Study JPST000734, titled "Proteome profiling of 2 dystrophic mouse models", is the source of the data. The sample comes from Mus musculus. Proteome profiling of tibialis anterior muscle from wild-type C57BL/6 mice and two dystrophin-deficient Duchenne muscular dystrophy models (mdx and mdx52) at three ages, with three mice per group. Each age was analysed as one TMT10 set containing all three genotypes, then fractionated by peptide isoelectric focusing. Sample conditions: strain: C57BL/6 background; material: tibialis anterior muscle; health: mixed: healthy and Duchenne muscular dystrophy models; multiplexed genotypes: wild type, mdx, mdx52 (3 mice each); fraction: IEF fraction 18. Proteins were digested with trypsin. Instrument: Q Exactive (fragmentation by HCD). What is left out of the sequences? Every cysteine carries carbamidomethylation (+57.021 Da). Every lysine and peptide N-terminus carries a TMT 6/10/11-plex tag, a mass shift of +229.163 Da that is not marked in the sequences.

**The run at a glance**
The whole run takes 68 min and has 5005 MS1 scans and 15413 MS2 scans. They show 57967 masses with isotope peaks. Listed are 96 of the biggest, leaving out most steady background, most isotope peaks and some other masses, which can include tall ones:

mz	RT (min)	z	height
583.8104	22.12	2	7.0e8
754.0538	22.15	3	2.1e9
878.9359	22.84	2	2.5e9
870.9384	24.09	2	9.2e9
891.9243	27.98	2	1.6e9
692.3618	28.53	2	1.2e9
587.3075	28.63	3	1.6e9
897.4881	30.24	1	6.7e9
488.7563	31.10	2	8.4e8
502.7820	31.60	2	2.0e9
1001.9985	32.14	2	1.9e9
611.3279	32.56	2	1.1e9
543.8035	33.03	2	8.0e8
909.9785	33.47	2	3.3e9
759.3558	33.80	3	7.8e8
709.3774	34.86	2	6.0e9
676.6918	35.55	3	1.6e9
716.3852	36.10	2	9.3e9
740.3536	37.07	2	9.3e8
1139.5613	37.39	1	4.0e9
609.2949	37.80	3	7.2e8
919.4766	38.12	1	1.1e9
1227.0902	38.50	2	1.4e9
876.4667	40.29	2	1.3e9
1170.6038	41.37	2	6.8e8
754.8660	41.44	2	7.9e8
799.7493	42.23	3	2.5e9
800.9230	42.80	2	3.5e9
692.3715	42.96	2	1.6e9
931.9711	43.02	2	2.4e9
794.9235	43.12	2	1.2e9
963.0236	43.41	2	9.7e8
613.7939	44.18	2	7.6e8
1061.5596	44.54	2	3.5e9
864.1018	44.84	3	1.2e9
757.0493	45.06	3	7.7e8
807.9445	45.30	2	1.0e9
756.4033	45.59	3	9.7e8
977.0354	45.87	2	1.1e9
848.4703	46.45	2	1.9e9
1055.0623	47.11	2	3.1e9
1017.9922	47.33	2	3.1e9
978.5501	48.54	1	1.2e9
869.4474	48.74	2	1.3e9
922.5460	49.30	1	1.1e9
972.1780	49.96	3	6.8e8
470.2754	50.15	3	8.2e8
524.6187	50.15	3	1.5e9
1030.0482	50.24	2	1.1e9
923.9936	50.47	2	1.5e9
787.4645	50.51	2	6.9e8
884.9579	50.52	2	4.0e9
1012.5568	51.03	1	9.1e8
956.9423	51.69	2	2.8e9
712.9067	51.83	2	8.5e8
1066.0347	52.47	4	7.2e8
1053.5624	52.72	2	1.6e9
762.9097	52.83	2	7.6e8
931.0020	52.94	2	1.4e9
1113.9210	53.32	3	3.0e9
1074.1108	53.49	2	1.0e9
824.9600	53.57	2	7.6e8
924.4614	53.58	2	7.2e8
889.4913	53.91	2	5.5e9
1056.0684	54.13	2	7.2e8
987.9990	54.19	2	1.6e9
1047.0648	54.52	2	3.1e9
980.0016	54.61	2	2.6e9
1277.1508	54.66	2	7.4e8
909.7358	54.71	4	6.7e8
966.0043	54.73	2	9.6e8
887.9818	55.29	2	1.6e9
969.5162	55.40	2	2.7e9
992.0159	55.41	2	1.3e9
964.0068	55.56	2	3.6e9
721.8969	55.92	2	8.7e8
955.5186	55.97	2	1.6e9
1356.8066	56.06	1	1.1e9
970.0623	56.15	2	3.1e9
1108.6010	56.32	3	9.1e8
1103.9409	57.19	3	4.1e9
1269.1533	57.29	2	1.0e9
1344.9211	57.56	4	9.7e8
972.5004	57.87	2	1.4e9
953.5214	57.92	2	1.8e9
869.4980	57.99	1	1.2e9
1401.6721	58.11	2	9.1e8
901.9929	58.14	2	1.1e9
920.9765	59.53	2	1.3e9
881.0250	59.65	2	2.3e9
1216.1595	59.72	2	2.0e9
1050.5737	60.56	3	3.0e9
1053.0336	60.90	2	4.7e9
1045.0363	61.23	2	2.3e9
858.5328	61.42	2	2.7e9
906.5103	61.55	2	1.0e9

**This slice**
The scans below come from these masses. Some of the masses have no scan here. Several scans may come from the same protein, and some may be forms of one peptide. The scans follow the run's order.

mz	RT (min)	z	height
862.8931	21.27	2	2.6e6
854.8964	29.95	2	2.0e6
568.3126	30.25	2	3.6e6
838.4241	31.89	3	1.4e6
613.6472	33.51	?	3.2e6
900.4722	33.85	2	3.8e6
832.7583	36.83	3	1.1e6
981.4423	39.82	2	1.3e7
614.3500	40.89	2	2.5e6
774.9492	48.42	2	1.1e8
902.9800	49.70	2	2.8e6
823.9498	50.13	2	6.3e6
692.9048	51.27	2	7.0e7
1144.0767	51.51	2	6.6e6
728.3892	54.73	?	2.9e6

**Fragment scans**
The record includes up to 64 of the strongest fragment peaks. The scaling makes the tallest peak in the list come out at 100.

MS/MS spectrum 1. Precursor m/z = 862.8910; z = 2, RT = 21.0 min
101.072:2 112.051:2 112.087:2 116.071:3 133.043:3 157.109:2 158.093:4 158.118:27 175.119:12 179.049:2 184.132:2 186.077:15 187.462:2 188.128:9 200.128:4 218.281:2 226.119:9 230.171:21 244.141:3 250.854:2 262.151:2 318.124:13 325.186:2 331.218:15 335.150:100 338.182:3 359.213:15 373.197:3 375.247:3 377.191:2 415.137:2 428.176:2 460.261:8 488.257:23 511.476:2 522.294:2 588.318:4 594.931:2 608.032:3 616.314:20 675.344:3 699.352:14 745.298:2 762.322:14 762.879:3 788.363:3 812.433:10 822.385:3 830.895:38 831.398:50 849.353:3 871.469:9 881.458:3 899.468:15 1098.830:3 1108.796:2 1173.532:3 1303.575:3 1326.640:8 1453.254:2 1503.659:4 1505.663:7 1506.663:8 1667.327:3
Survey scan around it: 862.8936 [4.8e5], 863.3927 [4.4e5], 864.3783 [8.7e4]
Leading candidate: EEQM[Oxidation]LSPQSDCR (prob. 0.99)
From: LIM and calponin homology domains 1 (Limch1, A0A571BG24)
Assigned peaks: y2 335.150, parent-64(2+) M+1 831.398, parent-64(2+) 830.895, b2 488.257, intact tag 230.171, b3 616.314, a1 331.218, b6-64 899.468, b1 359.213, b4-64 699.352, y6 762.322, y2-17 318.124, y1 175.119, b5-64 812.433, internal PQ 226.119, b10-64 1326.640, a2 460.261, a3 588.318, y1-17 158.093, y10-64 1173.532, immonium C(cam) 133.043, y7 849.353, immonium Q 101.072, internal PQSD 428.176, y6-17 745.298, y1-18 157.109, immonium R-17 112.087

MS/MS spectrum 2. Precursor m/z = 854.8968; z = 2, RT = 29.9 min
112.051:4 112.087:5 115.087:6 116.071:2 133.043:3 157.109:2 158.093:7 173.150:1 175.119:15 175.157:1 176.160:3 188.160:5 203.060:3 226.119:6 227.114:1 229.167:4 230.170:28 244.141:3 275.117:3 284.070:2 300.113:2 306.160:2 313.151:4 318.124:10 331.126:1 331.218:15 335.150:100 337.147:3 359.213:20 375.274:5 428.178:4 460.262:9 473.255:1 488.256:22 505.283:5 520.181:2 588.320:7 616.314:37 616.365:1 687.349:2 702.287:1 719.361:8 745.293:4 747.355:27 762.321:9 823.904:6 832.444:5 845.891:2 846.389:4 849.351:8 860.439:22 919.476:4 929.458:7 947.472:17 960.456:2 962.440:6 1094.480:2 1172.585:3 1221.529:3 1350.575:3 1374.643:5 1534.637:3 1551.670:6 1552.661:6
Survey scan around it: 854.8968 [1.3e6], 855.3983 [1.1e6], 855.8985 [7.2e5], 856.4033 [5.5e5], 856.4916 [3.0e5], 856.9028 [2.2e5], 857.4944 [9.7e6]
Relative to scan 1, this peptide measures about 15.99 Da lighter. Recurring here: that scan's b1, b2, b3, y1, y2, y6 and y7.
Leading candidate: EEQMLSPQSDCR (prob. 0.99)
From: LIM and calponin homology domains 1 (Limch1, A0A571BG24)
Assigned peaks: y2 335.150, b3 616.314, intact tag 230.170, b4 747.355, b2 488.256, b5 860.439, b1 359.213, b6 947.472, y1 175.119, a1 331.218, y2-17 318.124, a2 460.262, y6 762.321, y7 849.351, a4 719.361, b6-18 929.458, y1-17 158.093, a3 588.320, y8 962.440, internal PQ 226.119, immonium R-17 112.087, b10 1374.643, a5 832.444, internal PQSD 428.178, parent-17(2+) 846.389, internal SPQ 313.151, y6-17 745.293, a6 919.476, immonium C(cam) 133.043, y11 1350.575, b8 1172.585, y10 1221.529, parent-18(2+) 845.891, y4-17 520.181, y1-18 157.109, internal QSD 331.126

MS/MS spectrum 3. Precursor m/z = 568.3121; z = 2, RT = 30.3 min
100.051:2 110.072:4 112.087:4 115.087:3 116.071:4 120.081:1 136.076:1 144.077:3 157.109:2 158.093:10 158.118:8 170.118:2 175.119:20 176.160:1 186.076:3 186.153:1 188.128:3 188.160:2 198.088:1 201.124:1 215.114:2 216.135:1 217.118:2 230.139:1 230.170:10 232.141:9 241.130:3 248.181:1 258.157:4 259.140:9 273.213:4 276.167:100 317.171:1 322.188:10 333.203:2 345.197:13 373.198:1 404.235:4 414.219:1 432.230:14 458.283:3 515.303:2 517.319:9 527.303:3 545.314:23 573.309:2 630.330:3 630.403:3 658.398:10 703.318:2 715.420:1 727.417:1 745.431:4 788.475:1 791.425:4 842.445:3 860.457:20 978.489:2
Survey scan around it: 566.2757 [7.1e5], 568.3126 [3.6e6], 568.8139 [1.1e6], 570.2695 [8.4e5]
Leading candidate: DSLISDTR (prob. 0.99)
From: Interferon-induced very large GTPase 1 (Gvin1, Q80SU7)
Assigned peaks: y2 276.167, b3 545.314, y1 175.119, b6 860.457, b2 432.230, b1 345.197, intact tag 230.170, y1-17 158.093, b4 658.398, y2-17 259.140, a3 517.319, a2 404.235, y7 791.425, b5 745.431, immonium R-17 112.087, y2-18 258.157, b3-18 527.303, a4 630.403, b6-18 842.445, y1-18 157.109, b5-18 727.417, b2-18 414.219, internal SL 201.124

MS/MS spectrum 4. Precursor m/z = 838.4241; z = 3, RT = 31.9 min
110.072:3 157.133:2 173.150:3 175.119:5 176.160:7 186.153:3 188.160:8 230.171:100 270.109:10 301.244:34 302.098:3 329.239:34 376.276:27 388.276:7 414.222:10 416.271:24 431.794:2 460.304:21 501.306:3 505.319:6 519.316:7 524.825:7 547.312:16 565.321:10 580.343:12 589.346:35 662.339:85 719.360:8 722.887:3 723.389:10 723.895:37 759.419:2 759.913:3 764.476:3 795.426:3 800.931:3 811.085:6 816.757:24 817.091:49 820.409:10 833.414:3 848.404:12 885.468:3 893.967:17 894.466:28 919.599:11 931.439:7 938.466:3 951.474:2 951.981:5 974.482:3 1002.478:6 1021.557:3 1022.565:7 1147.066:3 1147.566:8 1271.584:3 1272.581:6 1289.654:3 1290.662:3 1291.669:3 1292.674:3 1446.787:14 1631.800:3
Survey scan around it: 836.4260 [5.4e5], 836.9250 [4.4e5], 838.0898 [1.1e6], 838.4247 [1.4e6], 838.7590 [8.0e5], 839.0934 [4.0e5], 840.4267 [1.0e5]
Leading candidate: VSMN[Deamidated]GEM[Oxidation]APGDEEGKEK via the M+1 peak (prob. 0.90)
From: LIM and calponin homology domains 1 (Limch1, A0A571BG24)
Assigned peaks: intact tag 230.171, b4 662.339, parent-64(3+) M+1 817.091, y9(2+) 723.895, y6(2+) 589.346, b1 329.239, a1 301.244, y1 376.276, parent-64(3+) 816.757, b2 416.271, y4(2+) 460.304, b3 547.312, y9 1446.787, b6 848.404, y6-18(2+) 580.343, y4 919.599, a6 820.409, internal PGD 270.109, b5 719.360, a2 388.276, a3 519.316, y5(2+) 524.825, b7-64 931.439, y2 505.319, b11-64 M+1 1272.581, b8-64 1002.478, y14-18(2+) 974.482, b11-64 1271.584, internal N[Deamidated]GE 302.098, y3(2+) 431.794, y10(2+) 759.419

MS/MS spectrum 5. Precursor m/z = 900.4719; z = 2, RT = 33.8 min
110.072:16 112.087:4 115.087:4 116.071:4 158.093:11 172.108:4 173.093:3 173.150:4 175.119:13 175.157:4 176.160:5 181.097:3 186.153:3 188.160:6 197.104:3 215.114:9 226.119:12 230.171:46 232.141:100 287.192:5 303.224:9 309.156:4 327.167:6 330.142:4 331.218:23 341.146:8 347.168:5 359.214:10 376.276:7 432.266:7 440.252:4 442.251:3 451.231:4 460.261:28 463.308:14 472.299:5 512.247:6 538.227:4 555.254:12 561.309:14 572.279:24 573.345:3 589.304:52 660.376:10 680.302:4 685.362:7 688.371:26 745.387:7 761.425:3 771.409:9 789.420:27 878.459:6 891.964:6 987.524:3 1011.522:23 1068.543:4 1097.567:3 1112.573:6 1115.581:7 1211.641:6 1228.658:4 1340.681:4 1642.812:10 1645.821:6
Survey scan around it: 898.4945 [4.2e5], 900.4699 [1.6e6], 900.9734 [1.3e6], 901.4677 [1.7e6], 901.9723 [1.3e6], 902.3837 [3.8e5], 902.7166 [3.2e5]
Leading candidate: TEEVTPTQLPQDGR (prob. 0.99)
From: LIM and calponin homology domains 1 (Limch1, A0A571BG24)
Assigned peaks: y2 232.141, b3 589.304, intact tag 230.171, b2 460.261, b5 789.420, b4 688.371, y5 572.279, b1 331.218, y9 1011.522, a3 561.309, y1 175.119, internal PQ 226.119, y5-17 555.254, y1-17 158.093, a4 660.376, a1 303.224, y2-17 215.114, b5-18 771.409, internal PQD 341.146, a2 432.266, b8 1115.581, y6 685.362, internal PTQ 327.167, y11 1211.641, y10 1112.573, parent-17(2+) 891.964, y3 347.168, b9 1228.658, y12 1340.681, internal PTQ-18 309.156, y3-17 330.142, internal PTQL 440.252, immonium R-17 112.087, b7 987.524, b2-18 442.251, a5 761.425, b8-18 1097.567

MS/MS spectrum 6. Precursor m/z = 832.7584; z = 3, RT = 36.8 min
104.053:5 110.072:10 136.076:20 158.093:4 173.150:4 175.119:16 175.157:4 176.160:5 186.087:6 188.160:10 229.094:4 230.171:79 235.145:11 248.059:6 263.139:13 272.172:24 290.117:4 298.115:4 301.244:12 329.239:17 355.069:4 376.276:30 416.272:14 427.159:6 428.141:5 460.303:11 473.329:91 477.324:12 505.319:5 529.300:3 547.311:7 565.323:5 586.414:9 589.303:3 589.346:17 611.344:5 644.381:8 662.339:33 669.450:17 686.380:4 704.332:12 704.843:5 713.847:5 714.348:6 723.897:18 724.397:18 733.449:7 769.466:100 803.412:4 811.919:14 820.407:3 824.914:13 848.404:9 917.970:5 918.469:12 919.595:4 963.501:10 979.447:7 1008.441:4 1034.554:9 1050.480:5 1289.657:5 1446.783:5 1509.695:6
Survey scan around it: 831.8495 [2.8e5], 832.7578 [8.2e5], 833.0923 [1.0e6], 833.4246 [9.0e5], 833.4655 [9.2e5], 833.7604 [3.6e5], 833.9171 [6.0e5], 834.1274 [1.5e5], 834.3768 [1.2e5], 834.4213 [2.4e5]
Leading candidate: VSMN[Deamidated]GEMAPGDEEGKEK (prob. 0.99)
From: LIM and calponin homology domains 1 (Limch1, A0A571BG24)
Assigned peaks: intact tag 230.171, b4 662.339, y1 376.276, y9(2+) M+1 724.397, y9(2+) 723.897, y6(2+) 589.346, b1 329.239, b2 416.272, a1 301.244, y4(2+) 460.303, b6 848.404, b7 979.447, b3 547.311, y9 1446.783, y13(2+) 917.970, immonium M 104.053, y2 505.319, b8 1050.480, y4 919.595, a6 820.407, b3-18 529.300

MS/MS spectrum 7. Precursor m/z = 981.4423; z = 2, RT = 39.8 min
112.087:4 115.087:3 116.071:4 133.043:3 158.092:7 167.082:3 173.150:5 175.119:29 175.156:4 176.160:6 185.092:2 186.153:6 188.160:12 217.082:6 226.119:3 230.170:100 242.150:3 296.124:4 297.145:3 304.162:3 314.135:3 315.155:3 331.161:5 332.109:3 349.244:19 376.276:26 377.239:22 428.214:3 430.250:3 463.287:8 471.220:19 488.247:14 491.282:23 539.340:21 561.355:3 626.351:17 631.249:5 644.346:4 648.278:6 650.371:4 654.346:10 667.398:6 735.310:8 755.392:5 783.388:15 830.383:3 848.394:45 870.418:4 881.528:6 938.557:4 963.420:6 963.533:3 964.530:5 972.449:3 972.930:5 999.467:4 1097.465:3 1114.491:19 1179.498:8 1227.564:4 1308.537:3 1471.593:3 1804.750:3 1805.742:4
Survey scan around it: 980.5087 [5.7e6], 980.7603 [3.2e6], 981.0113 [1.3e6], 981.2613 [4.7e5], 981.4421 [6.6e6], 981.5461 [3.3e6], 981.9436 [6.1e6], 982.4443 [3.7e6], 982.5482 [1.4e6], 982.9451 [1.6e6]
Leading candidate: FNYESEDISCPSER (prob. 0.99)
From: Anoctamin-6 (Ano6, Q6P9J9)
Assigned peaks: intact tag 230.170, y7 848.394, y1 175.119, b2 491.282, b1 377.239, b7 1114.491, a1 349.244, y4-17 471.220, a3 626.351, b4 783.388, y4 488.247, b3 654.346, y10 1179.498, a2 463.287, y6 735.310, y1-17 158.092, y5 648.278, y8 963.420, internal ES 217.082, a4 755.392, parent-17(2+) 972.930, y5-17 631.249, b5 870.418, b6 999.467, b8 1227.564, internal PSE-18 296.124, immonium R-17 112.087, y7-18 830.383, immonium C(cam) 133.043, internal SED 332.109, internal PSE 314.135, y2 304.162, y11 1308.537, internal PS-18 167.082, y12 1471.593, b7-17 1097.465, internal PS 185.092

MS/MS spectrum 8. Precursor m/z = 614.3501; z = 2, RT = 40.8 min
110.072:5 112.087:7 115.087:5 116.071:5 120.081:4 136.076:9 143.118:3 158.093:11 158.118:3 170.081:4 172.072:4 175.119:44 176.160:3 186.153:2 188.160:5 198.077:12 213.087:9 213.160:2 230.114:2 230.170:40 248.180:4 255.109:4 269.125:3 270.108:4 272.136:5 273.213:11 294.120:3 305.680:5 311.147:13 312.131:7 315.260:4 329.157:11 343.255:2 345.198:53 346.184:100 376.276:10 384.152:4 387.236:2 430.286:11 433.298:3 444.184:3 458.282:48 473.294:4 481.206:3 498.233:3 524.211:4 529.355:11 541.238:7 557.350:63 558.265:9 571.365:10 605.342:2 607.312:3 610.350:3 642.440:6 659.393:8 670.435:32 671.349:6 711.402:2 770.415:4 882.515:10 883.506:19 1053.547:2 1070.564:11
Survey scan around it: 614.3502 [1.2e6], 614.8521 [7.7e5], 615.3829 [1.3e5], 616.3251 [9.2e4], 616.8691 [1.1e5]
Leading candidate: DLVLPDGNR (prob. 0.99)
From: RNA-binding protein 5 (Rbm5, Q91YE7)
Assigned peaks: y3 346.184, b3 557.350, b1 345.198, b2 458.282, y1 175.119, intact tag 230.170, b4 670.435, y8 883.506, a2 430.286, y1-17 158.093, a3 529.355, y3-17 329.157, b6 882.515, y5 558.265, internal PD 213.087, immonium R-17 112.087, y5-17 541.238, a4 642.440, y6 671.349, y2-17 272.136, internal PDGN 384.152, internal GN 172.072, y7 770.415, internal PDG 270.108, y4-17 444.184, parent-18(2+) 605.342, internal LV 213.160

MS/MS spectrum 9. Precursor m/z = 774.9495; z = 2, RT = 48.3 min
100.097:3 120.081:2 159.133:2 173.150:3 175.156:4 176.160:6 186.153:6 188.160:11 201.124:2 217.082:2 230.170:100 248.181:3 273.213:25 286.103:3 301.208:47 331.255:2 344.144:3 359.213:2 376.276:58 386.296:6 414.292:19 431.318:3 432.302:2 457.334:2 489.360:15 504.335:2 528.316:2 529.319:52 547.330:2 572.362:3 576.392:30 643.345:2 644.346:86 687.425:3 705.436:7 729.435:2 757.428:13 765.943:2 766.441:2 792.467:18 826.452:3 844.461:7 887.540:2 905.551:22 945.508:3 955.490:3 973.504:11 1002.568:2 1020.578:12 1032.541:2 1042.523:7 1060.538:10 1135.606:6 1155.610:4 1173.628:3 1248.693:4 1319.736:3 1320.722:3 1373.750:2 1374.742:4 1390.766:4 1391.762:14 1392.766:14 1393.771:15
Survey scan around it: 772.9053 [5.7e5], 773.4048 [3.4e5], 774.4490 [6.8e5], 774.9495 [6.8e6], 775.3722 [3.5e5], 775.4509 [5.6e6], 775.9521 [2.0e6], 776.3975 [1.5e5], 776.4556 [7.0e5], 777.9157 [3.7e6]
Leading candidate: ALDDISESIK (prob. 0.99)
From: Oligoribonuclease, mitochondrial (Rexo2, Q9D8S4)
Assigned peaks: intact tag 230.170, b4 644.346, y1 376.276, b3 529.319, b1 301.208, y3 576.392, a1 273.213, y6 905.551, b2 414.292, y5 792.467, y2 489.360, b5 757.428, y7 1020.578, b7 973.504, b8 1060.538, b8-18 1042.523, y4 705.436, b6 844.461, a2 386.296, y8 1135.606, y9 1248.693, b9-18 1155.610, a7 945.508, b6-18 826.452, b7-18 955.490, internal LDD 344.144, b9 1173.628, y4-18 687.425, y6-18 887.540, parent-17(2+) 766.441, parent-18(2+) 765.943, internal IS 201.124, a5 729.435, y7-18 1002.568, internal SE 217.082, a8 1032.541

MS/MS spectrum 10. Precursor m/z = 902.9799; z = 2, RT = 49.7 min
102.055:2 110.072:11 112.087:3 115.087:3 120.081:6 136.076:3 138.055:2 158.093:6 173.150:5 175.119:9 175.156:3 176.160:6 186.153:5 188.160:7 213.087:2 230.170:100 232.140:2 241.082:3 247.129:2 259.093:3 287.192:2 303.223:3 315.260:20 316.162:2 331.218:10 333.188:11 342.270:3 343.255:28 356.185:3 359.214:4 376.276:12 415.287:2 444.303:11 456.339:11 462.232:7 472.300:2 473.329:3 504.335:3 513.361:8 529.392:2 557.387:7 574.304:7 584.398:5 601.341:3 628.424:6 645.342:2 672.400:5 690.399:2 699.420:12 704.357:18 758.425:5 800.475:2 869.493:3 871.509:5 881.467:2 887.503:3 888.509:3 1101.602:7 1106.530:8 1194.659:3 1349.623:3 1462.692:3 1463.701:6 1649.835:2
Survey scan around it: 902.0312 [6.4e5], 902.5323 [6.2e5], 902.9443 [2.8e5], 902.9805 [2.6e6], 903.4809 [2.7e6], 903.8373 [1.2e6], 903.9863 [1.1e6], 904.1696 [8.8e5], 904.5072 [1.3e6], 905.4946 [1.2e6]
Leading candidate: ILGADTSVDLEETGR (prob. 0.99)
From: ATP synthase F(1) complex subunit alpha, mitochondrial (Atp5f1a, Q03265)
Assigned peaks: intact tag 230.170, b1 343.255, a1 315.260, y6 704.357, b5 699.420, y3 333.188, b2 456.339, y1 175.119, b3 513.361, y10 1106.530, b9 1101.602, y4 462.232, y1-17 158.093, b4 584.398, y13 1349.623, y14 1462.692, b7 M+1 888.509, b7 887.503, immonium R-17 112.087, b7-18 869.493, y3-17 316.162, b6 800.475, y2 232.140, immonium E 102.055

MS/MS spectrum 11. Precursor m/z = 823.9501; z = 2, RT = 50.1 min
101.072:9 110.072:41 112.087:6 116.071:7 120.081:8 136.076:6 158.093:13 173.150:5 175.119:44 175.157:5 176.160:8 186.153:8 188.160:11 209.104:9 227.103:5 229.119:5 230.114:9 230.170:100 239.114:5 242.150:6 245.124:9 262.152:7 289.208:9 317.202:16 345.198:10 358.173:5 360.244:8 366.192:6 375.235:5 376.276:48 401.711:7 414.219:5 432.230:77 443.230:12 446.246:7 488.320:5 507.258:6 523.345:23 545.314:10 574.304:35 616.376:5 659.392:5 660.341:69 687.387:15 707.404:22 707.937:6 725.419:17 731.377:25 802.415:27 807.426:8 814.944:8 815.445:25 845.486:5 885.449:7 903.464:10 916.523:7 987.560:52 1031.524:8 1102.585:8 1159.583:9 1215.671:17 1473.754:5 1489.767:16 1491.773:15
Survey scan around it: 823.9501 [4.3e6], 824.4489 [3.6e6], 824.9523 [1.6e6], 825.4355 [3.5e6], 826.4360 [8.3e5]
Leading candidate: SDLDAATQQLLSR (prob. 0.99)
From: ATP synthase F(1) complex subunit alpha, mitochondrial (Atp5f1a, Q03265)
Assigned peaks: intact tag 230.170, b2 432.230, b4 660.341, y9 987.560, y1 175.119, b6 802.415, b5 731.377, y11 1215.671, b1 317.202, y1-17 158.093, b3 545.314, b7 903.464, immonium Q 101.072, b9 1159.583, y2-17 245.124, internal TQ 230.114, a1 289.208, y10 1102.585, b8 1031.524, parent-18(2+) 814.944, y2 262.152, y8 916.523, b7-18 885.449, immonium R-17 112.087, internal QL 242.150, internal TQQ 358.173, y3 375.235, internal DL 229.119, y4 488.320, y5 616.376, b2-18 414.219, y7 845.486

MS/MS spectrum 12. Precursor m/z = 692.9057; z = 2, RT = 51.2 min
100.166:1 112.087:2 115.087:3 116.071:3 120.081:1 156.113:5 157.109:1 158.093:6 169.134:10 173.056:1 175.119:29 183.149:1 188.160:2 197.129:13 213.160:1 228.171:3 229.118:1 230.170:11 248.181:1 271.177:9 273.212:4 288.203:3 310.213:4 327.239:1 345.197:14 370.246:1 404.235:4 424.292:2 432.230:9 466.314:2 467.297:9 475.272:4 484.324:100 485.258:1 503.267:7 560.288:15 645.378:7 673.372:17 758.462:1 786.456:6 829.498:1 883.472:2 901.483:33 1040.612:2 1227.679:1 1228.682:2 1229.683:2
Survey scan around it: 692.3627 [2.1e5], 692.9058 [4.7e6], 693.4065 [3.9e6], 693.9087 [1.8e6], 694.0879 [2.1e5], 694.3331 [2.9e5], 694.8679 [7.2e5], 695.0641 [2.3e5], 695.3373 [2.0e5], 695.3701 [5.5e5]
Leading candidate: DSAGLLDPVLR (prob. 0.99)
From: Large ribosomal subunit protein uL4m (Mrpl4, Q9DCU6)
Assigned peaks: y4 484.324, b7 901.483, y1 175.119, b5 673.372, b4 560.288, b1 345.197, internal PV 197.129, intact tag 230.170, internal PV-28 169.134, y2-17 271.177, b2 432.230, y4-17 467.297, a5 645.378, b3 503.267, b6 786.456, y1-17 158.093, internal PVL 310.213, a2 404.235, a3 475.272, y2 288.203, y10 1040.612, y4-18 466.314, b7-18 883.472, immonium R-17 112.087, y1-18 157.109, internal LD 229.118, a6 758.462, y3-17 370.246, internal VL 213.160, b3-18 485.258

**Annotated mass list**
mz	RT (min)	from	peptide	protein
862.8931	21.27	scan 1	EEQM[Oxidation]LSPQSDCR	Limch1
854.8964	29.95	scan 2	EEQMLSPQSDCR	Limch1
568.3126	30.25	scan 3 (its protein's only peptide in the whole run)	DSLISDTR	Gvin1 (rests on one peptide)
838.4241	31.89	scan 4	VSMN[Deamidated]GEM[Oxidation]APGDEEGKEK via the M+1 peak	Limch1
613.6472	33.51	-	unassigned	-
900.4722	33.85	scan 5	TEEVTPTQLPQDGR	Limch1
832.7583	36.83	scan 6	VSMN[Deamidated]GEMAPGDEEGKEK	Limch1
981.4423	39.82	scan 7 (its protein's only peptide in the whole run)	FNYESEDISCPSER	Ano6 (rests on one peptide)
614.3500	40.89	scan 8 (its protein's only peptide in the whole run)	DLVLPDGNR	Rbm5 (rests on one peptide)
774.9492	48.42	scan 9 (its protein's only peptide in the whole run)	ALDDISESIK	Rexo2 (rests on one peptide)
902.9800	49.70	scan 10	ILGADTSVDLEETGR	Atp5f1a
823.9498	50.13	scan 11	SDLDAATQQLLSR	Atp5f1a
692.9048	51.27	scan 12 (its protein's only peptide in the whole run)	DSAGLLDPVLR	Mrpl4 (rests on one peptide)
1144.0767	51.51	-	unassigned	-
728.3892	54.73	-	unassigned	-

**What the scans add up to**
- Scans 1, 2, 4, 5 and 6: 3 peptides of LIM and calponin homology domains 1 (Limch1, A0A571BG24). These scans cover residues 679-690, 726-739 and 1014-1030 of its 1511 residues.
- Scans 10 and 11: 2 peptides of ATP synthase F(1) complex subunit alpha, mitochondrial (Atp5f1a, Q03265). These scans cover residues 59-73 and 451-463 of its 553 residues.